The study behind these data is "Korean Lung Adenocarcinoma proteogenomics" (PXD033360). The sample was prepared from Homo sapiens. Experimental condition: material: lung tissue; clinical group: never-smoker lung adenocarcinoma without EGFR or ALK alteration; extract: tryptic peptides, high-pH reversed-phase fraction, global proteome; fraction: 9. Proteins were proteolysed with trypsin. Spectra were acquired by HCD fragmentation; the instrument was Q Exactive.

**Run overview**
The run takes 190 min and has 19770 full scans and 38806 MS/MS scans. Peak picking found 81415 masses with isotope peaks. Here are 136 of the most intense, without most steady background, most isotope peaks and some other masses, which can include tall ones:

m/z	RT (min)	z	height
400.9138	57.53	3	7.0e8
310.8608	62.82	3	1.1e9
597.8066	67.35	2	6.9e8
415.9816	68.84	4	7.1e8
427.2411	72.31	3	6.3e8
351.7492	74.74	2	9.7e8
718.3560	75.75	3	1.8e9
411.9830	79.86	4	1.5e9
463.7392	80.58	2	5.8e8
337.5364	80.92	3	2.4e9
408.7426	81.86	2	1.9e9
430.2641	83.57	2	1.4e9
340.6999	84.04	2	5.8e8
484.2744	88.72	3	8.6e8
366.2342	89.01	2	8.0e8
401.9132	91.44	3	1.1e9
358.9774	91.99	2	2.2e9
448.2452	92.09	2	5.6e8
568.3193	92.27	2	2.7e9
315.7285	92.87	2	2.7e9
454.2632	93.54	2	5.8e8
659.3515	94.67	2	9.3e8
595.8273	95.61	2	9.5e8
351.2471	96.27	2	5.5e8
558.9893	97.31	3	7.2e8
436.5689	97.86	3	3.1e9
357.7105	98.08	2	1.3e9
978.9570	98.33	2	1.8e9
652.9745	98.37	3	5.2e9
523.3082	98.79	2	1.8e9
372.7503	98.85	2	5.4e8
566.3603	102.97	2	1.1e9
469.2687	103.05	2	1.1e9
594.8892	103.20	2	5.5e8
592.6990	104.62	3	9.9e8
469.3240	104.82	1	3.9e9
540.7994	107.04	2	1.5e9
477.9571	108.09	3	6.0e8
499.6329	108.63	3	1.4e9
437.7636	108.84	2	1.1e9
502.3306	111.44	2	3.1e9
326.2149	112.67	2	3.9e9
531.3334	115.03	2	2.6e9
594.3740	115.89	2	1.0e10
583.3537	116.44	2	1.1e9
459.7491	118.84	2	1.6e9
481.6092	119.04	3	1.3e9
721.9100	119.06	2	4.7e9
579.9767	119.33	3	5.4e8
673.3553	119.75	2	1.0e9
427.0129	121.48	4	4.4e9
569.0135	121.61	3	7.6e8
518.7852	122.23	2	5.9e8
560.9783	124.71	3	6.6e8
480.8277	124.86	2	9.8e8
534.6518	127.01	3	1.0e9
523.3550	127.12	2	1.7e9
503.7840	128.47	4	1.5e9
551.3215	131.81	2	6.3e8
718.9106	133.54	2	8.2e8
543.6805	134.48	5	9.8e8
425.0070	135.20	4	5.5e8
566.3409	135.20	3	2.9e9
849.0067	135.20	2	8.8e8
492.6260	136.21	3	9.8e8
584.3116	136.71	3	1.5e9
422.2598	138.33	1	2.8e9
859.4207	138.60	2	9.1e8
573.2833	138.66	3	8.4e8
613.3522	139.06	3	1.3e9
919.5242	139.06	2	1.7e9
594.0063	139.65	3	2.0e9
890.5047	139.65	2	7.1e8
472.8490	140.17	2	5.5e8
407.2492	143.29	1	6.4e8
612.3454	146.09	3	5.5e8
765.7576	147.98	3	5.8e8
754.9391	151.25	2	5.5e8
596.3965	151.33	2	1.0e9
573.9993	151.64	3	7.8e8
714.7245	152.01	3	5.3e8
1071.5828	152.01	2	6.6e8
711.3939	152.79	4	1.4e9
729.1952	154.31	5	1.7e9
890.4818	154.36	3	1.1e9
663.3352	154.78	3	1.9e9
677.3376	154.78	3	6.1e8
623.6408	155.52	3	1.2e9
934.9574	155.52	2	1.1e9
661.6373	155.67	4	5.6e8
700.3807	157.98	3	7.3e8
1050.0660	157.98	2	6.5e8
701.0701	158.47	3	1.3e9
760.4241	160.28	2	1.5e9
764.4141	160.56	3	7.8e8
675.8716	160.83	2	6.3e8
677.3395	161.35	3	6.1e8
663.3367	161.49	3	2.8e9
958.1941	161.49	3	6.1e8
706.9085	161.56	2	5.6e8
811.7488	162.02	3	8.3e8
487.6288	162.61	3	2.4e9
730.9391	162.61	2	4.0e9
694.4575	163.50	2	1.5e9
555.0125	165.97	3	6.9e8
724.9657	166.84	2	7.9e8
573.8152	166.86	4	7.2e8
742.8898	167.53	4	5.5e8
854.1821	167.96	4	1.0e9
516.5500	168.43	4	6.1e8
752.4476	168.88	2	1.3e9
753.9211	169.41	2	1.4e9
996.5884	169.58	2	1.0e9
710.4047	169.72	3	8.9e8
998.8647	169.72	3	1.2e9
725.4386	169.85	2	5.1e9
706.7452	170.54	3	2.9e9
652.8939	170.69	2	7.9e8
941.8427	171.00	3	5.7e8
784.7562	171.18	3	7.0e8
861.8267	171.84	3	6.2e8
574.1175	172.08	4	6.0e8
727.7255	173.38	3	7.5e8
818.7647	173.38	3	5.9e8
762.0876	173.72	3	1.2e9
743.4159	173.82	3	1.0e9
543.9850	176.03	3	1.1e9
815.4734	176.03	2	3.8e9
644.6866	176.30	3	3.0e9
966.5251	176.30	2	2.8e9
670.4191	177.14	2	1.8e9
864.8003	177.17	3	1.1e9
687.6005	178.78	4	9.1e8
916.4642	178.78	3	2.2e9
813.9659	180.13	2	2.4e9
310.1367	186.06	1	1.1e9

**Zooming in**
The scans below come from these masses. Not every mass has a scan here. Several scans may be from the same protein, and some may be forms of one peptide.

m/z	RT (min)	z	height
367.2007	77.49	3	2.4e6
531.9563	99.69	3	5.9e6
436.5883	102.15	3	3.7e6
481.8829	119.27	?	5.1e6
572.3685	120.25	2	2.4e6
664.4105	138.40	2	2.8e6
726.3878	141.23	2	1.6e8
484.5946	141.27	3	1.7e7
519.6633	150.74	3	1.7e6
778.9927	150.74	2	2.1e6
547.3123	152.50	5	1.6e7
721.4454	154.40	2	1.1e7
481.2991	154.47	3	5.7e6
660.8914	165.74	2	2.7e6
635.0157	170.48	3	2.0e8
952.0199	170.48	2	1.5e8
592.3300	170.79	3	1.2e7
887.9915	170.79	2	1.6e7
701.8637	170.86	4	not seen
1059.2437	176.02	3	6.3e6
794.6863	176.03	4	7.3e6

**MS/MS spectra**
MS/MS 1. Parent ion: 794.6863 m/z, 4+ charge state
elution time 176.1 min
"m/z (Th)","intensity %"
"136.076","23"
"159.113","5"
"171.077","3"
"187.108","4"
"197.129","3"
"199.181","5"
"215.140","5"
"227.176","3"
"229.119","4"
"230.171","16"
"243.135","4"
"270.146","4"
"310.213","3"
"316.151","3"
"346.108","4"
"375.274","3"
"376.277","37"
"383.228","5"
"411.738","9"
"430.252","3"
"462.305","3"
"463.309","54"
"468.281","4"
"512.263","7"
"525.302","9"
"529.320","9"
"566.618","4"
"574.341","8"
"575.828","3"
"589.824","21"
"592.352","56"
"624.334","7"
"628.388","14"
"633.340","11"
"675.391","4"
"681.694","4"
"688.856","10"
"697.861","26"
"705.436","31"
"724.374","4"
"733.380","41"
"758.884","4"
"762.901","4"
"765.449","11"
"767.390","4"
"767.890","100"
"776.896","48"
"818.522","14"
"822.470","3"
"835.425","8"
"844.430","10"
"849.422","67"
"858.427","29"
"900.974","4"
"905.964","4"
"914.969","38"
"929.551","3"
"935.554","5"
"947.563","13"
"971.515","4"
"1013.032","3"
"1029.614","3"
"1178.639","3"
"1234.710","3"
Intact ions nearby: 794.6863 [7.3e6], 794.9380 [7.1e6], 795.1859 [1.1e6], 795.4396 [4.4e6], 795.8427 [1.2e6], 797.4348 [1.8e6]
First choice: (tmt)-EAVVHGLNESEASYLITSVELLESK(tmt) [very strong, 99%]
Interpreted peaks: 376.277 is y1, 463.309 is y2, 592.352 is y3, 705.436 is y4, 818.522 is y5, 947.563 is y6, 1234.710 is y9, 430.252 is b2, 529.320 is b3, 628.388 is b4, 765.449 is b5, 383.228 is b5(2+), 822.470 is b6, 411.738 is b6(2+), 935.554 is b7, 468.281 is b7(2+), 525.302 is b8(2+), 1178.639 is b9, 589.824 is b9(2+), 633.340 is b10(2+), 697.861 is b11(2+), 733.380 is b12(2+), 776.896 is b13(2+), 858.427 is b14(2+), 914.969 is b15(2+), 971.515 is b16(2+), 574.341 is y3-18, 929.551 is y6-18, 1029.614 is y7-17, 624.334 is b10-18(2+), 688.856 is b11-18(2+), 724.374 is b12-18(2+), 767.890 is b13-18(2+), 849.422 is b14-18(2+), 905.964 is b15-18(2+), 1013.032 is b17-18(2+), 159.113 is internal SV-28, 187.108 is internal SV, 197.129 is internal IT-18, 199.181 is internal LI-28, 215.140 is internal IT, 227.176 is internal LI, 229.119 is internal VE, 243.135 is internal EL, 316.151 is internal SVE, 136.076 is immonium Y, 230.171 is intact tag

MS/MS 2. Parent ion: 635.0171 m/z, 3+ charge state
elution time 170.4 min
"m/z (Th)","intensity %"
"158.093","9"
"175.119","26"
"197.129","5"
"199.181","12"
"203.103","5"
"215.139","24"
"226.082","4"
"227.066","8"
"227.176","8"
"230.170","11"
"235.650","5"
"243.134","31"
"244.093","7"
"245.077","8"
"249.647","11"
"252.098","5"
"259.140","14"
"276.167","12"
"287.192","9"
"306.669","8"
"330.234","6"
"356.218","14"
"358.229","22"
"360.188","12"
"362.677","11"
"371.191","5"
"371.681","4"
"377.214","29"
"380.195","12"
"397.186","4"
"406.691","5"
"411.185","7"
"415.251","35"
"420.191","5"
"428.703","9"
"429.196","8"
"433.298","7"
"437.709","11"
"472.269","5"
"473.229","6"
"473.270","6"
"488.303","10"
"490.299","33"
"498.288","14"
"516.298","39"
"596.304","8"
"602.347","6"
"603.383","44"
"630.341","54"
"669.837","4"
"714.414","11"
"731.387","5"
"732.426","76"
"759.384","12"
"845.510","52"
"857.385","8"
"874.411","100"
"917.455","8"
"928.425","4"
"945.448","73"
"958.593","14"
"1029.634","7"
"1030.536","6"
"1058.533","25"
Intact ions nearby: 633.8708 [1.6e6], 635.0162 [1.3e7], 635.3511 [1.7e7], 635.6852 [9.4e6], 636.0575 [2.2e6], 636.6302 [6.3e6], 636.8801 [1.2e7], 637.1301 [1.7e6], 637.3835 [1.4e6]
First choice: (tmt)-GAGTNEDALIEILTTR [very strong, 99%]
Interpreted peaks: 175.119 is y1, 276.167 is y2, 377.214 is y3, 490.299 is y4, 603.383 is y5, 732.426 is y6, 845.510 is y7, 958.593 is y8, 1029.634 is y9, 287.192 is b1, 358.229 is b2, 415.251 is b3, 516.298 is b4, 630.341 is b5, 759.384 is b6, 874.411 is b7, 945.448 is b8, 1058.533 is b9, 158.093 is y1-17, 259.140 is y2-17, 360.188 is y3-17, 473.270 is y4-17, 714.414 is y6-18, 498.288 is b4-18, 857.385 is b7-17, 928.425 is b8-17, 330.234 is a2, 488.303 is a4, 602.347 is a5, 731.387 is a6, 917.455 is a8, 1030.536 is a9, 197.129 is internal LT-18, 199.181 is internal LI-28, 203.103 is internal TT, 215.139 is internal LT, 226.082 is internal NE-18, 227.066 is internal ED-18, 227.176 is internal LI, 243.134 is internal IE, 244.093 is internal NE, 245.077 is internal ED, 356.218 is internal LIE, 429.196 is internal EDAL, 230.170 is intact tag

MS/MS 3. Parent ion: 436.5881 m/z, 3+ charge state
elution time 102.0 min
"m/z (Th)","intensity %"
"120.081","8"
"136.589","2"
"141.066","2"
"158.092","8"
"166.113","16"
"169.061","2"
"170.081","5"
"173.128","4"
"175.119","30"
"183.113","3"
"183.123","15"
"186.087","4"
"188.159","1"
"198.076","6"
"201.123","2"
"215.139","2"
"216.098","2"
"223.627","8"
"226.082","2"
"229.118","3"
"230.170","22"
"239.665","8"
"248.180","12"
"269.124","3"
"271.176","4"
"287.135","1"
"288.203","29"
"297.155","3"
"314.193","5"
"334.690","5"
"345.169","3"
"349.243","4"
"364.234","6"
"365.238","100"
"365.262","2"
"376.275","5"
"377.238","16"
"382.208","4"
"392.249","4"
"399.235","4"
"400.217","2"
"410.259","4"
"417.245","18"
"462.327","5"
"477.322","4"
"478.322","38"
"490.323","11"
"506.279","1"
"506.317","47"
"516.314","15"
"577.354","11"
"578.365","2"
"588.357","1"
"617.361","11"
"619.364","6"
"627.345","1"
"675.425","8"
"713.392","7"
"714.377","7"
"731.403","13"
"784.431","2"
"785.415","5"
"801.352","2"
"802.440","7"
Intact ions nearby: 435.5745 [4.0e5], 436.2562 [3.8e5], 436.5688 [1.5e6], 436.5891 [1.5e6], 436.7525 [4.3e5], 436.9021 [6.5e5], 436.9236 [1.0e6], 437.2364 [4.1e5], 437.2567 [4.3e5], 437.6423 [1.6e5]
First choice: (tmt)-YIANTVELR [very strong, 99%]
Interpreted peaks: 175.119 is y1, 288.203 is y2, 417.245 is y3, 516.314 is y4, 617.361 is y5, 731.403 is y6, 802.440 is y7, 506.317 is b2, 577.354 is b3, 158.092 is y1-17, 271.176 is y2-17, 399.235 is y3-18, 400.217 is y3-17, 713.392 is y6-18, 714.377 is y6-17, 784.431 is y7-18, 785.415 is y7-17, 365.238 is a1, 478.322 is a2, 173.128 is internal TV-28, 183.113 is internal TV-18, 186.087 is internal AN, 201.123 is internal TV, 216.098 is internal NT, 229.118 is internal VE, 269.124 is internal ANT-18, 287.135 is internal ANT, 230.170 is intact tag

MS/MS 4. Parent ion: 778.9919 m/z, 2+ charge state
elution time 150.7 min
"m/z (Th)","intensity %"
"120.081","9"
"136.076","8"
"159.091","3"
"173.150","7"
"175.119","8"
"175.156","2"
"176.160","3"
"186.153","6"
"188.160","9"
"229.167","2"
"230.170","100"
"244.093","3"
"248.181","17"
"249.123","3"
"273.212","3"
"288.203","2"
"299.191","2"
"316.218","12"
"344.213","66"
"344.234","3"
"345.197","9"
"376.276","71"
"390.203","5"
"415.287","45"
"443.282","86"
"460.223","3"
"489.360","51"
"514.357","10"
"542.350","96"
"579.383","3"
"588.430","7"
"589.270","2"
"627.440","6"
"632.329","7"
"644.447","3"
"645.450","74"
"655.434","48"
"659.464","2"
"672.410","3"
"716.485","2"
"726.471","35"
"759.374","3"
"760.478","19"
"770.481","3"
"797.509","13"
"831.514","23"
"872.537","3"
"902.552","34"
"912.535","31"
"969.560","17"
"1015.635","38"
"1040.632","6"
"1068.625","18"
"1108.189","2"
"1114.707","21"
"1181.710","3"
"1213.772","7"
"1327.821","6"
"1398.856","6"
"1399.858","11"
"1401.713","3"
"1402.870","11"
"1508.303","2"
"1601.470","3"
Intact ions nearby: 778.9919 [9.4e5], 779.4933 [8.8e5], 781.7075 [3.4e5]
First choice: (tmt)-NVVIAADGVLK(tmt) [very strong, 99%]
Interpreted peaks: 376.276 is y1, 489.360 is y2, 588.430 is y3, 645.450 is y4, 760.478 is y5, 831.514 is y6, 902.552 is y7, 1015.635 is y8, 1114.707 is y9, 1213.772 is y10, 344.213 is b1, 443.282 is b2, 542.350 is b3, 655.434 is b4, 726.471 is b5, 797.509 is b6, 912.535 is b7, 969.560 is b8, 1068.625 is b9, 1181.710 is b10, 627.440 is y4-18, 316.218 is a1, 415.287 is a2, 514.357 is a3, 1040.632 is a9, 770.481 is parent-17(2+), 244.093 is internal ADG, 230.170 is intact tag

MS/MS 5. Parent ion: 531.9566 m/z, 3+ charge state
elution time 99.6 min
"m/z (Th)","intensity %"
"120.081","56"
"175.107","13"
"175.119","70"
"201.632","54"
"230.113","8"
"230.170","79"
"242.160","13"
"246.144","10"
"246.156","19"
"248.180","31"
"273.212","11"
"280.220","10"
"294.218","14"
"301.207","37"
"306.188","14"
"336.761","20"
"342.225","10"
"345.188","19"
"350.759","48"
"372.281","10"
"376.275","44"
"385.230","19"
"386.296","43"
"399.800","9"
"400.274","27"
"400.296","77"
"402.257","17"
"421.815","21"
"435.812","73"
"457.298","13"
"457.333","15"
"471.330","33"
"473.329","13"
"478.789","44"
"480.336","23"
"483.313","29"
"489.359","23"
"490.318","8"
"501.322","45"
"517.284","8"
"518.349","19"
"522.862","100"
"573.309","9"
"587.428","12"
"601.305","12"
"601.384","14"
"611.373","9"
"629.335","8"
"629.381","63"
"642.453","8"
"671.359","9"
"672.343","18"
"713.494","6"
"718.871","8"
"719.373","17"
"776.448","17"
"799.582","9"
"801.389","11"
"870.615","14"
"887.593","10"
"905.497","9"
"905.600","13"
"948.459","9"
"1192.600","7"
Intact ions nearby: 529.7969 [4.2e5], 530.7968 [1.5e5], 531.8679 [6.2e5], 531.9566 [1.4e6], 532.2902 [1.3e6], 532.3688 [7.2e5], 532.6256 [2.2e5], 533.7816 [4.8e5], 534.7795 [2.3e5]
First choice: (tmt)-AVTQFEATDARR [very strong, 99%]
Interpreted peaks: 175.119 is y1, 402.257 is y3, 201.632 is y3(2+), 517.284 is y4, 345.188 is y6(2+), 301.207 is b1, 400.274 is b2, 501.322 is b3, 629.381 is b4, 776.448 is b5, 905.497 is b6, 1192.600 is b9, 385.230 is y3-17, 601.305 is y5-17, 671.359 is y6-18, 672.343 is y6-17, 801.389 is y7-17, 948.459 is y8-17, 483.313 is b3-18, 611.373 is b4-18, 273.212 is a1, 372.281 is a2, 473.329 is a3, 601.384 is a4, 120.081 is immonium F, 230.170 is intact tag

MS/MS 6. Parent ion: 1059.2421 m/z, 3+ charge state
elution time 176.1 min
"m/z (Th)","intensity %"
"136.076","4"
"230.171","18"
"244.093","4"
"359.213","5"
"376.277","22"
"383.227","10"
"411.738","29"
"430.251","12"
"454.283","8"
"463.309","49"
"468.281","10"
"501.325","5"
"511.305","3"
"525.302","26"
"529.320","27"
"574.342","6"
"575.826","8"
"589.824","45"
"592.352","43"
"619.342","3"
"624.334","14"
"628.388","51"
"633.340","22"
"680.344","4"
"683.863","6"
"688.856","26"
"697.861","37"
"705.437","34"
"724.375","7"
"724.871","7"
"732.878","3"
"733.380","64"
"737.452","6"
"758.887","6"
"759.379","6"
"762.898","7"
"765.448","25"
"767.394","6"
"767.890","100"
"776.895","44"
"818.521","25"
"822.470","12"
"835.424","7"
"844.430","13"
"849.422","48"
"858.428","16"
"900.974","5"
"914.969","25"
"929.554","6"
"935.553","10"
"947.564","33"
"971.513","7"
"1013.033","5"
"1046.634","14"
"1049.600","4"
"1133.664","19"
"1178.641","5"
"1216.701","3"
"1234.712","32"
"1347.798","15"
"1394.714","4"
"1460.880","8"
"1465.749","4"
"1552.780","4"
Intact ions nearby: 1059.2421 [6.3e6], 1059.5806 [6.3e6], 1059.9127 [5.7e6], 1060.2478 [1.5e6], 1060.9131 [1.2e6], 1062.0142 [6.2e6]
Same neutral mass as scan 1, in a different charge state and at about the same time. Shared peaks include that scan's b16(2+), y1, y2, y3, y4, y5, y6 and y9.
First choice: (tmt)-EAVVHGLNESEASYLITSVELLESK(tmt) [very strong, 99%]
Interpreted peaks: 376.277 is y1, 463.309 is y2, 592.352 is y3, 705.437 is y4, 818.521 is y5, 947.564 is y6, 1046.634 is y7, 1133.664 is y8, 1234.712 is y9, 1347.798 is y10, 1460.880 is y11, 359.213 is b1, 430.251 is b2, 529.320 is b3, 628.388 is b4, 765.448 is b5, 383.227 is b5(2+), 822.470 is b6, 411.738 is b6(2+), 935.553 is b7, 468.281 is b7(2+), 1049.600 is b8, 525.302 is b8(2+), 1178.641 is b9, 589.824 is b9(2+), 633.340 is b10(2+), 1394.714 is b11, 697.861 is b11(2+), 1465.749 is b12, 733.380 is b12(2+), 1552.780 is b13, 776.895 is b13(2+), 858.428 is b14(2+), 914.969 is b15(2+), 971.513 is b16(2+), 574.342 is y3-18, 929.554 is y6-18, 1216.701 is y9-18, 511.305 is b3-18, 624.334 is b10-18(2+), 688.856 is b11-18(2+), 724.375 is b12-18(2+), 724.871 is b12-17(2+), 767.890 is b13-18(2+), 849.422 is b14-18(2+), 1013.033 is b17-18(2+), 501.325 is a3, 737.452 is a5, 244.093 is internal NE, 136.076 is immonium Y, 230.171 is intact tag

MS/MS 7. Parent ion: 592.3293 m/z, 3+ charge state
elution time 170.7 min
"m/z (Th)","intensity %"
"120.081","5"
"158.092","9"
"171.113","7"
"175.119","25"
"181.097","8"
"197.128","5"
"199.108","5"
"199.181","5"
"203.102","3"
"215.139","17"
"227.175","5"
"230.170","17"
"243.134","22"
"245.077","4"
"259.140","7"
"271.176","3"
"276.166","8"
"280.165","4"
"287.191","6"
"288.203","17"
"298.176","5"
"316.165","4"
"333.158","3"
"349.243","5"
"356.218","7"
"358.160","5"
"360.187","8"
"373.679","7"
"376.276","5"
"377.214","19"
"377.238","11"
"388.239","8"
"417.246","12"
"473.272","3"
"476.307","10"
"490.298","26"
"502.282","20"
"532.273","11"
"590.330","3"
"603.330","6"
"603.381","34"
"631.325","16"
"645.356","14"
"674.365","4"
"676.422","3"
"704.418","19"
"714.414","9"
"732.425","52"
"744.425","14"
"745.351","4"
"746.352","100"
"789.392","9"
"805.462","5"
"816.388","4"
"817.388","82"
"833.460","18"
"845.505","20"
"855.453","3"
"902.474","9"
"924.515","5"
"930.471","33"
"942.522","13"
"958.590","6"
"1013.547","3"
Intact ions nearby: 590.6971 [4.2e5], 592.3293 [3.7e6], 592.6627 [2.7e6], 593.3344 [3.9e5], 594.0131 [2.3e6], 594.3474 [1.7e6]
Compared with scan 2, this peptide measures about 128.06 Da lighter. Recurring here: that scan's y1, y2, y3, y4, y5, y6, y7 and y8. Shifted by that mass: scan 2's b4 to 388.239 (b2 here), b5 to 502.282 (b3 here), b6 to 631.325 (b4 here), b7 to 746.352 (b5 here), b8 to 817.388 (b6 here).
First choice: (tmt)-GTNEDALIEILTTR [very strong, 99%]
Interpreted peaks: 175.119 is y1, 276.166 is y2, 377.214 is y3, 490.298 is y4, 603.381 is y5, 732.425 is y6, 845.505 is y7, 958.590 is y8, 287.191 is b1, 388.239 is b2, 502.282 is b3, 631.325 is b4, 746.352 is b5, 817.388 is b6, 930.471 is b7, 158.092 is y1-17, 259.140 is y2-17, 360.187 is y3-17, 473.272 is y4-17, 714.414 is y6-18, 603.330 is a4, 789.392 is a6, 902.474 is a7, 197.128 is internal LT-18, 199.181 is internal LI-28, 203.102 is internal TT, 215.139 is internal LT, 227.175 is internal LI, 243.134 is internal IE, 245.077 is internal ED, 356.218 is internal LIE, 230.170 is intact tag

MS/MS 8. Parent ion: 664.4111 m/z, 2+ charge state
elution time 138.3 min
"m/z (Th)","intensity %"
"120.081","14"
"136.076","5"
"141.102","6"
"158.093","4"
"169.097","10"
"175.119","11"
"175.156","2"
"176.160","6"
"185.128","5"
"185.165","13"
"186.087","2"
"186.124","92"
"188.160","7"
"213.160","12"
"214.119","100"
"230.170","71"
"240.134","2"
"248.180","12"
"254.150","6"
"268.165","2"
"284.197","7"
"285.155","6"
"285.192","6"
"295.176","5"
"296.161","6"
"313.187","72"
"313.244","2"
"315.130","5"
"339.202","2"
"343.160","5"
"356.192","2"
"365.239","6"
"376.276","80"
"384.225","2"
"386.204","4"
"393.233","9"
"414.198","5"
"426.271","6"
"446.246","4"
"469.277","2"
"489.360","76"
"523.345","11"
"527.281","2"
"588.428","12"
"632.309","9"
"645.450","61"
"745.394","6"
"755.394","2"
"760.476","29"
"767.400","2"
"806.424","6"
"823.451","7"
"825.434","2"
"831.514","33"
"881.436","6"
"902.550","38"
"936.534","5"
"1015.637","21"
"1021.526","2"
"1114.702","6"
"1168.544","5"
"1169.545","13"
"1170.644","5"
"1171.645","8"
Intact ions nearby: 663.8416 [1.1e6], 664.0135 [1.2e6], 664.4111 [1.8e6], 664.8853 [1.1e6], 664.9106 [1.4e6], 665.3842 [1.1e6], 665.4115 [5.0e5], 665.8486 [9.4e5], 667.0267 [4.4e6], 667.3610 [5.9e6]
Relative to scan 4, the neutral mass is about 229.16 Da lighter. Recurring here: that scan's y2, y3, y4, y5, y6, y7, y8 and y9. Moved by the same mass: that scan's b2 to 214.119, b3 to 313.187, b4 to 426.271.
First choice: NVVIAADGVLK(tmt) [very strong, 99%]
Interpreted peaks: 376.276 is y1, 489.360 is y2, 588.428 is y3, 645.450 is y4, 760.476 is y5, 831.514 is y6, 902.550 is y7, 1015.637 is y8, 1114.702 is y9, 214.119 is b2, 313.187 is b3, 426.271 is b4, 295.176 is b3-18, 296.161 is b3-17, 186.124 is a2, 285.192 is a3, 185.128 is internal IA, 185.165 is internal VI-28, 213.160 is internal VI, 284.197 is internal VIA, 315.130 is internal AADG, 343.160 is internal ADGV, 230.170 is intact tag

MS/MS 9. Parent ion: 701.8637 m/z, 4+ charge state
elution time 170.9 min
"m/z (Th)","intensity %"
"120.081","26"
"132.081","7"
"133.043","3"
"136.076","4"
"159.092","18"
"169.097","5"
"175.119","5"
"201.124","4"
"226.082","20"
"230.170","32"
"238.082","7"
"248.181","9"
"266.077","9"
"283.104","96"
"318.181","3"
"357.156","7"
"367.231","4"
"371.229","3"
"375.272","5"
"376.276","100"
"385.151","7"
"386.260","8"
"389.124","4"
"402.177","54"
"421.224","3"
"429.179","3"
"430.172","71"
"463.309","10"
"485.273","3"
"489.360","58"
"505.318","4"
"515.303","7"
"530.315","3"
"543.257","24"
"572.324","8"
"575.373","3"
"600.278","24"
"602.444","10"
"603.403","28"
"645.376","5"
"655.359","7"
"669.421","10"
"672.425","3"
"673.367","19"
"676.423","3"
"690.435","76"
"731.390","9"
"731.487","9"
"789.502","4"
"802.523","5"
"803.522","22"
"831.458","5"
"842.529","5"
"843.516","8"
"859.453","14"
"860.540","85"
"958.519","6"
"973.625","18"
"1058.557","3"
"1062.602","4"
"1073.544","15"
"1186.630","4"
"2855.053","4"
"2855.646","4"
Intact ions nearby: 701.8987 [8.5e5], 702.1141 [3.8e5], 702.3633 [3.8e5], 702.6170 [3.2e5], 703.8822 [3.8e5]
First choice: (tmt)-GVEGTWVDIC(cam)NNPAMEAEILK(tmt) [very strong, 99%]
Interpreted peaks: 376.276 is y1, 489.360 is y2, 602.444 is y3, 731.487 is y4, 802.523 is y5, 1062.602 is y7, 386.260 is b2, 515.303 is b3, 572.324 is b4, 673.367 is b5, 859.453 is b6, 958.519 is b7, 1073.544 is b8, 1186.630 is b9, 655.359 is b5-18, 645.376 is a5, 831.458 is a6, 389.124 is internal C(cam)NN, 429.179 is internal PAME, 133.043 is immonium C(cam), 159.092 is immonium W, 230.170 is intact tag

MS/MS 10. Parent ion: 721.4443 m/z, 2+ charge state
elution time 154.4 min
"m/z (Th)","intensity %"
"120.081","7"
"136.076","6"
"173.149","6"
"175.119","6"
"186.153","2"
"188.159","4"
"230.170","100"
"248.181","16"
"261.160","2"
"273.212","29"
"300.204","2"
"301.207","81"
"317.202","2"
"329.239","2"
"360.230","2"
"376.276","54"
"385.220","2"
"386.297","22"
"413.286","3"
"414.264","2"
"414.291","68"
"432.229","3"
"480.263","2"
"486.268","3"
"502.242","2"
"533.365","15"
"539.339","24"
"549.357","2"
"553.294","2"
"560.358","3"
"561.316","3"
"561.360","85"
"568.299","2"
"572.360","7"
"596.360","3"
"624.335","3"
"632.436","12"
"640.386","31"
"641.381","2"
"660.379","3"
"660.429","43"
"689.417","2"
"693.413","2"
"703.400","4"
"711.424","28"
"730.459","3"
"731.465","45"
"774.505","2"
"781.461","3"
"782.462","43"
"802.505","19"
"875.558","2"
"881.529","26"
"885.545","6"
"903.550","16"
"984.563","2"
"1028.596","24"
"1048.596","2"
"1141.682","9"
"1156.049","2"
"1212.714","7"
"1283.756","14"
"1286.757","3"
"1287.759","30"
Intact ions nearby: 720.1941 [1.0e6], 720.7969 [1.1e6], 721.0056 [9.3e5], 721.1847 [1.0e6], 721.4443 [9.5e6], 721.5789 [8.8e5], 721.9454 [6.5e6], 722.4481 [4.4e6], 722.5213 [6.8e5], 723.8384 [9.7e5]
First choice: (tmt)-ALFVAATYK(tmt) [very strong, 99%]
Interpreted peaks: 376.276 is y1, 539.339 is y2, 640.386 is y3, 711.424 is y4, 782.462 is y5, 881.529 is y6, 1028.596 is y7, 1141.682 is y8, 301.207 is b1, 414.291 is b2, 561.360 is b3, 660.429 is b4, 731.465 is b5, 802.505 is b6, 903.550 is b7, 693.413 is y4-18, 885.545 is b7-18, 1048.596 is b8-18, 273.212 is a1, 386.297 is a2, 533.365 is a3, 632.436 is a4, 774.505 is a6, 875.558 is a7, 261.160 is internal LF, 360.230 is internal LFV, 120.081 is immonium F, 136.076 is immonium Y, 230.170 is intact tag

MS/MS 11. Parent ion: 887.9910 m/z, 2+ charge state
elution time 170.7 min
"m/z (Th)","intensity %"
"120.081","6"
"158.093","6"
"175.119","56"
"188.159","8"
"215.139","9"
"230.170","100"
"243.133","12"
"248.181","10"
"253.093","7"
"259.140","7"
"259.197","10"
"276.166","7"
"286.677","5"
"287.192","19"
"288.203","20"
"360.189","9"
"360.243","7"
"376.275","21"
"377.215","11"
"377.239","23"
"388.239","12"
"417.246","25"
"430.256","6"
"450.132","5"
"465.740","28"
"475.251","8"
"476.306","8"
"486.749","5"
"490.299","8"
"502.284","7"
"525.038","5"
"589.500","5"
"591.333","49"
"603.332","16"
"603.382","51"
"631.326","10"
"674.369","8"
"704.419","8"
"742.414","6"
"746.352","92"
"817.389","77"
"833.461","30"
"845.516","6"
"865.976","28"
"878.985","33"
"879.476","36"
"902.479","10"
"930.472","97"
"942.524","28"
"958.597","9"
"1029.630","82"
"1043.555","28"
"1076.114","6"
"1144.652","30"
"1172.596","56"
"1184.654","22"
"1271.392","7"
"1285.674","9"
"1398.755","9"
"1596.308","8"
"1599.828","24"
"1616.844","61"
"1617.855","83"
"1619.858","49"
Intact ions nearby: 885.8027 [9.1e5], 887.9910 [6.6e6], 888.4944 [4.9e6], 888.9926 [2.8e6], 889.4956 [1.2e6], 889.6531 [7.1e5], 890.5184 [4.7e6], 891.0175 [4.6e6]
The same neutral mass as scan 7, in a different charge state and at about the same time. Shared peaks include scan 7's b7, y1, y2, y3, y4, y5, y7 and y8.
First choice: (tmt)-GTNEDALIEILTTR [very strong, 99%]
Interpreted peaks: 175.119 is y1, 276.166 is y2, 377.215 is y3, 490.299 is y4, 603.382 is y5, 845.516 is y7, 958.597 is y8, 1029.630 is y9, 1144.652 is y10, 287.192 is b1, 388.239 is b2, 502.284 is b3, 631.326 is b4, 746.352 is b5, 817.389 is b6, 930.472 is b7, 1043.555 is b8, 1172.596 is b9, 1285.674 is b10, 1398.755 is b11, 158.093 is y1-17, 259.140 is y2-17, 360.189 is y3-17, 259.197 is a1, 360.243 is a2, 603.332 is a4, 902.479 is a7, 878.985 is parent-18(2+), 879.476 is parent-17(2+), 215.139 is internal LT, 243.133 is internal IE, 230.170 is intact tag

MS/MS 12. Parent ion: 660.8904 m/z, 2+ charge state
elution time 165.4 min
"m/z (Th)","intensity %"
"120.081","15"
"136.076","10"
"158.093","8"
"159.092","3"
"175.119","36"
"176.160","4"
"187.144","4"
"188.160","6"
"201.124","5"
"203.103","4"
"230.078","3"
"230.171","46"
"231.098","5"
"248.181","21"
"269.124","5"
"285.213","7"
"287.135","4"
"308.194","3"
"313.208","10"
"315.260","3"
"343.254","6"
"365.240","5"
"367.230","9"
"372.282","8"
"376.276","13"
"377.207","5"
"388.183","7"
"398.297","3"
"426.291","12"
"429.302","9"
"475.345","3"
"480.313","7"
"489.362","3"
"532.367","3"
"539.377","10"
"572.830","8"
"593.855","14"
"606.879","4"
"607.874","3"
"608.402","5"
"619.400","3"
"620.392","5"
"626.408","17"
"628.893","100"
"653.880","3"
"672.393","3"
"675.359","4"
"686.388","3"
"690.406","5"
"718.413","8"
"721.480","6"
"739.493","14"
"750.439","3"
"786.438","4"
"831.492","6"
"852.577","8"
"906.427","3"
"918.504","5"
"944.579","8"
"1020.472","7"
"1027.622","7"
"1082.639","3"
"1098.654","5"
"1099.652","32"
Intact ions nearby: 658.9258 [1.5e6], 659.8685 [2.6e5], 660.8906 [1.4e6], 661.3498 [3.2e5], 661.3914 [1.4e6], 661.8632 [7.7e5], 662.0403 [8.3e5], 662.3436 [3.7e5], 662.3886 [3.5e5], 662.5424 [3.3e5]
First choice: (tmt)-M(ox)LISILTER [strong, 90%]
Interpreted peaks: 175.119 is y1, 718.413 is y6, 831.492 is y7, 944.579 is y8, 377.207 is b1, 690.406 is b4, 158.093 is y1-17, 287.135 is y2-17, 388.183 is y3-17, 426.291 is b2-64, 539.377 is b3-64, 626.408 is b4-64, 672.393 is b4-18, 739.493 is b5-64, 852.577 is b6-64, 628.893 is parent-64(2+), 230.171 is intact tag

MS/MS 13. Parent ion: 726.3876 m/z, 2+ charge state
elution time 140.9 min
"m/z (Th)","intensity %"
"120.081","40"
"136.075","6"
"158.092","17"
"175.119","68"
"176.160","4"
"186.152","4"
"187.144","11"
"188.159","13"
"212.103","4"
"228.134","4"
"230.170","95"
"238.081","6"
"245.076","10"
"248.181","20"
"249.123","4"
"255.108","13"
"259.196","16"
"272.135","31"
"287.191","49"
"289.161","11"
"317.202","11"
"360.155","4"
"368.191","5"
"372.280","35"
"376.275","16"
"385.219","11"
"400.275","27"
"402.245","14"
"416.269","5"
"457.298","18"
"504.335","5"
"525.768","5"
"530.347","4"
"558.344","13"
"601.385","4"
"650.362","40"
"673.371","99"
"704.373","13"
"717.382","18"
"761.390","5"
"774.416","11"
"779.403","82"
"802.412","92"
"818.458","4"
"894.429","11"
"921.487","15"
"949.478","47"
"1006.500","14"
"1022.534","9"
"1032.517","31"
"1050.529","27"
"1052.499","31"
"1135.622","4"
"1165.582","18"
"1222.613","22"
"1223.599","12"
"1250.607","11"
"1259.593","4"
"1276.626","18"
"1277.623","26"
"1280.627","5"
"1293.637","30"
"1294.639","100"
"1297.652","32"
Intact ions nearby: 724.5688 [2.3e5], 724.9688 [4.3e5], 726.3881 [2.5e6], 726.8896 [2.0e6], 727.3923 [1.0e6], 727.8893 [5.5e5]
First choice: (tmt)-GIGTDEFTLNR [very strong, 99%]
Interpreted peaks: 175.119 is y1, 289.161 is y2, 402.245 is y3, 650.362 is y5, 779.403 is y6, 894.429 is y7, 1052.499 is y9, 1165.582 is y10, 287.191 is b1, 400.275 is b2, 457.298 is b3, 558.344 is b4, 673.371 is b5, 802.412 is b6, 949.478 is b7, 1050.529 is b8, 158.092 is y1-17, 272.135 is y2-17, 385.219 is y3-17, 761.390 is y6-18, 1032.517 is b8-18, 259.196 is a1, 372.280 is a2, 530.347 is a4, 774.416 is a6, 921.487 is a7, 1022.534 is a8, 717.382 is parent-18(2+), 228.134 is internal LN, 245.076 is internal DE, 249.123 is internal FT, 120.081 is immonium F, 230.170 is intact tag

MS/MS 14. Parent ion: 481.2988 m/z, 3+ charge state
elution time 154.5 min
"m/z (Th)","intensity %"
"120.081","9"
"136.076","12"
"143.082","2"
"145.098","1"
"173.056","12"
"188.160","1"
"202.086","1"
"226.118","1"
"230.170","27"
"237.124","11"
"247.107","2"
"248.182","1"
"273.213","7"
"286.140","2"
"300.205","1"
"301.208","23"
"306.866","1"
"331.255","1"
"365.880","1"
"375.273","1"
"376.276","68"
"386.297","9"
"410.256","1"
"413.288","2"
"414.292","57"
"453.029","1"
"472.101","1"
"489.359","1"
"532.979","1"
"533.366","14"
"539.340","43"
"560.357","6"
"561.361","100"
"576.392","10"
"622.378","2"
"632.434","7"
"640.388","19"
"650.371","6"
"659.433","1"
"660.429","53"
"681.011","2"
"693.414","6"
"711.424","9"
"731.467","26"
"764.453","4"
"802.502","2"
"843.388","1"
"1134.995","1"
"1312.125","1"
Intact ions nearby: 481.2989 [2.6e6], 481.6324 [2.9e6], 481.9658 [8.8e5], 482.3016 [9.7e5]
Same neutral mass as scan 10, in a different charge state and at about the same time. Recurring here: scan 10's b3, b4, b5, b6, y1, y2, y3 and y4.
First choice: (tmt)-ALFVAATYK(tmt) [very strong, 99%]
Interpreted peaks: 376.276 is y1, 539.340 is y2, 640.388 is y3, 711.424 is y4, 301.208 is b1, 414.292 is b2, 561.361 is b3, 660.429 is b4, 731.467 is b5, 802.502 is b6, 622.378 is y3-18, 693.414 is y4-18, 764.453 is y5-18, 273.213 is a1, 386.297 is a2, 533.366 is a3, 632.434 is a4, 143.082 is internal AA, 120.081 is immonium F, 136.076 is immonium Y, 230.170 is intact tag

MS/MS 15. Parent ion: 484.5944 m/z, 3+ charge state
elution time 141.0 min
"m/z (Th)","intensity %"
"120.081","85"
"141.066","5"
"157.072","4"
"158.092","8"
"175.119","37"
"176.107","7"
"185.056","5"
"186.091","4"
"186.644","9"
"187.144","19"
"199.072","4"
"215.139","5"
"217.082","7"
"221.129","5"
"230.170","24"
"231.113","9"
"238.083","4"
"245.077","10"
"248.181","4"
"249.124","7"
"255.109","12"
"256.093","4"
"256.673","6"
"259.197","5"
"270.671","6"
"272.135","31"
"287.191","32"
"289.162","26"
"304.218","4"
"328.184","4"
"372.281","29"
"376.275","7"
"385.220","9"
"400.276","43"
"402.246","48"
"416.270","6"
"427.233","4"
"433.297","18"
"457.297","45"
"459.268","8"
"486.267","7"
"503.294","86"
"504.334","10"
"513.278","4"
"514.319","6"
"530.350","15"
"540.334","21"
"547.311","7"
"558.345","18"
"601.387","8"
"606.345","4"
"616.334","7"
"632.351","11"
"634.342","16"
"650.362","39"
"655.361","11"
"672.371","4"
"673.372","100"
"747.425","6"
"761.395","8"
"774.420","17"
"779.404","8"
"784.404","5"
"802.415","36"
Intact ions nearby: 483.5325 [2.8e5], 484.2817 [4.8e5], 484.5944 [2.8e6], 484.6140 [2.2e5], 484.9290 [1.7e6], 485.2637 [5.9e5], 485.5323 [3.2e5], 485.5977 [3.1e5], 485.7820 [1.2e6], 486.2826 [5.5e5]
The same neutral mass as scan 13, in a different charge state and at about the same time. Shared peaks include scan 13's b4, b5, b6, y1, y2, y3, y5 and y6.
First choice: (tmt)-GIGTDEFTLNR [very strong, 99%]
Interpreted peaks: 175.119 is y1, 289.162 is y2, 402.246 is y3, 503.294 is y4, 650.362 is y5, 779.404 is y6, 287.191 is b1, 400.276 is b2, 457.297 is b3, 558.345 is b4, 673.372 is b5, 802.415 is b6, 158.092 is y1-17, 272.135 is y2-17, 385.220 is y3-17, 486.267 is y4-17, 632.351 is y5-18, 761.395 is y6-18, 540.334 is b4-18, 655.361 is b5-18, 784.404 is b6-18, 259.197 is a1, 372.281 is a2, 530.350 is a4, 774.420 is a6, 187.144 is internal TL-28, 199.072 is internal TD-18, 215.139 is internal TL, 217.082 is internal TD, 221.129 is internal FT-28, 231.113 is internal FT-18, 245.077 is internal DE, 249.124 is internal FT, 120.081 is immonium F, 230.170 is intact tag

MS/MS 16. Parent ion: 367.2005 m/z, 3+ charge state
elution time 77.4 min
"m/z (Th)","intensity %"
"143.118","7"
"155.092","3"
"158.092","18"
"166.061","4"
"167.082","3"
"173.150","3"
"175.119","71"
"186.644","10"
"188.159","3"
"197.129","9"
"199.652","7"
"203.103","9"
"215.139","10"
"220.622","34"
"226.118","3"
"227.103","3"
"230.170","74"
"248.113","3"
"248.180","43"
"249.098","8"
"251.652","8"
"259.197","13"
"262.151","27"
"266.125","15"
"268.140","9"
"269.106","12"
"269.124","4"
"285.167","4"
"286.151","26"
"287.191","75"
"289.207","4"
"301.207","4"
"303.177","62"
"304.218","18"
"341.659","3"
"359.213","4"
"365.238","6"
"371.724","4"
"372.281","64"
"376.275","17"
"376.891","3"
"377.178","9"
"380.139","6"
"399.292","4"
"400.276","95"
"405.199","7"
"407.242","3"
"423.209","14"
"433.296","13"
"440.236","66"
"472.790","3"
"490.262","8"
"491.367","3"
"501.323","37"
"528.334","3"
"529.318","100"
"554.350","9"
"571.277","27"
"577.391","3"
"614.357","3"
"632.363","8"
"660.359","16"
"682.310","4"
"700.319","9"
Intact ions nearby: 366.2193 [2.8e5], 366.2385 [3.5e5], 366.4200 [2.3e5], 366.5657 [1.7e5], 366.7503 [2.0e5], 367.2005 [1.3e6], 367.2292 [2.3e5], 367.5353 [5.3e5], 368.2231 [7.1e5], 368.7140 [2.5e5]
First choice: (tmt)-GIEMHQR [very strong, 99%]
Interpreted peaks: 175.119 is y1, 303.177 is y2, 440.236 is y3, 220.622 is y3(2+), 571.277 is y4, 700.319 is y5, 287.191 is b1, 400.276 is b2, 529.318 is b3, 660.359 is b4, 158.092 is y1-17, 285.167 is y2-18, 286.151 is y2-17, 423.209 is y3-17, 682.310 is y5-18, 341.659 is y5-18(2+), 259.197 is a1, 372.281 is a2, 501.323 is a3, 632.363 is a4, 266.125 is internal HQ, 269.106 is internal MH, 230.170 is intact tag

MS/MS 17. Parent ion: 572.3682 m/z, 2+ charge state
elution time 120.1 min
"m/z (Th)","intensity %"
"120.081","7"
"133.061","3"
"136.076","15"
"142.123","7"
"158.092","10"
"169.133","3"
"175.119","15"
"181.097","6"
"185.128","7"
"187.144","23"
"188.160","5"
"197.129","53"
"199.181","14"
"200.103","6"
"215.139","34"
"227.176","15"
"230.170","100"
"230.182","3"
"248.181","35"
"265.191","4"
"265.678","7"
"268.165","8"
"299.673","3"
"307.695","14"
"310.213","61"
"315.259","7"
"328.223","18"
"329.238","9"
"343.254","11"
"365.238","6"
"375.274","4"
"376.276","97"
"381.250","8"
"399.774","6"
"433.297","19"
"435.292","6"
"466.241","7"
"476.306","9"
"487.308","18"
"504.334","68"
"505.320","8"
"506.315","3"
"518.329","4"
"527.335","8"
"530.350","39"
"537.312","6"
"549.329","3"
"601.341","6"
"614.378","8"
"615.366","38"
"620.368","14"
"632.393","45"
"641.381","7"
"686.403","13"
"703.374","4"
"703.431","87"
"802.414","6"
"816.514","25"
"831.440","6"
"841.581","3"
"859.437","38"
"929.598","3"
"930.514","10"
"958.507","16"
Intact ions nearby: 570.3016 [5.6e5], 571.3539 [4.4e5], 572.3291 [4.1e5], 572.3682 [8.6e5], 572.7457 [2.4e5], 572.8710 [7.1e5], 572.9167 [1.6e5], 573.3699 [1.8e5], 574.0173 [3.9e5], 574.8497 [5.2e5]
First choice: LTLLAQQK(tmt) [very strong, 99%]
Interpreted peaks: 376.276 is y1, 504.334 is y2, 632.393 is y3, 703.431 is y4, 816.514 is y5, 929.598 is y6, 215.139 is b2, 328.223 is b3, 487.308 is y2-17, 614.378 is y3-18, 615.366 is y3-17, 686.403 is y4-17, 197.129 is b2-18, 310.213 is b3-18, 187.144 is a2, 185.128 is internal LA, 199.181 is internal LL-28, 200.103 is internal AQ, 227.176 is internal LL, 230.170 is intact tag

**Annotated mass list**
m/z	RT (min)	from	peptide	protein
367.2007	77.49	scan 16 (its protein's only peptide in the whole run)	(tmt)-GIEMHQR	EI24 (rests on one peptide)
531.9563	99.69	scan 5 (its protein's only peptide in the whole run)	(tmt)-AVTQFEATDARR	NPEPPS (or a close relative) (rests on one peptide)
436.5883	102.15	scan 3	(tmt)-YIANTVELR	RPN2
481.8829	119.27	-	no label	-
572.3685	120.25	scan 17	LTLLAQQK(tmt)	ACSL4
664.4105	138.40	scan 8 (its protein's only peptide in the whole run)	NVVIAADGVLK(tmt)	MAP3K20 (rests on one peptide)
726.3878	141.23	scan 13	(tmt)-GIGTDEFTLNR	ANXA3
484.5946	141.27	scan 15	(tmt)-GIGTDEFTLNR	ANXA3
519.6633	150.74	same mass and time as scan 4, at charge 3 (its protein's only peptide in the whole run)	(tmt)-NVVIAADGVLK(tmt)	MAP3K20 (rests on one peptide)
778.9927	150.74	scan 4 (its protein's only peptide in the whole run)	(tmt)-NVVIAADGVLK(tmt)	MAP3K20 (rests on one peptide)
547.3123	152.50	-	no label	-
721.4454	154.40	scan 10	(tmt)-ALFVAATYK(tmt)	RPN2
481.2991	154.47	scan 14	(tmt)-ALFVAATYK(tmt)	RPN2
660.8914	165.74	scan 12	(tmt)-M(ox)LISILTER	ANXA3
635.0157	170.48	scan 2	(tmt)-GAGTNEDALIEILTTR	ANXA3
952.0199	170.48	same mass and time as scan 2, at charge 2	(tmt)-GAGTNEDALIEILTTR	ANXA3
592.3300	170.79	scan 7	(tmt)-GTNEDALIEILTTR	ANXA3
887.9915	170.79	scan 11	(tmt)-GTNEDALIEILTTR	ANXA3
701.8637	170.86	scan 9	(tmt)-GVEGTWVDIC(cam)NNPAMEAEILK(tmt)	ACSL4
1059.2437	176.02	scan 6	(tmt)-EAVVHGLNESEASYLITSVELLESK(tmt)	ACSL4
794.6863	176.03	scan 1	(tmt)-EAVVHGLNESEASYLITSVELLESK(tmt)	ACSL4

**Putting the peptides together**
- Scans 1, 6, 9 and 17: 3 peptides of Long-chain-fatty-acid--CoA ligase 4 (ACSL4, O60488). These scans cover residues 187-211 and 623-651 of its 711 residues.
- Scans 2, 7, 11, 12, 13 and 15: 4 peptides of Annexin A3 (ANXA3, P12429). These scans cover residues 40-48, 105-120 and 264-274 of its 323 residues.
- Scans 3, 10 and 14: 2 peptides of Dolichyl-diphosphooligosaccharide--protein glycosyltransferase subunit 2 (RPN2, P04844). These scans cover residues 209-217 and 358-366 of its 631 residues.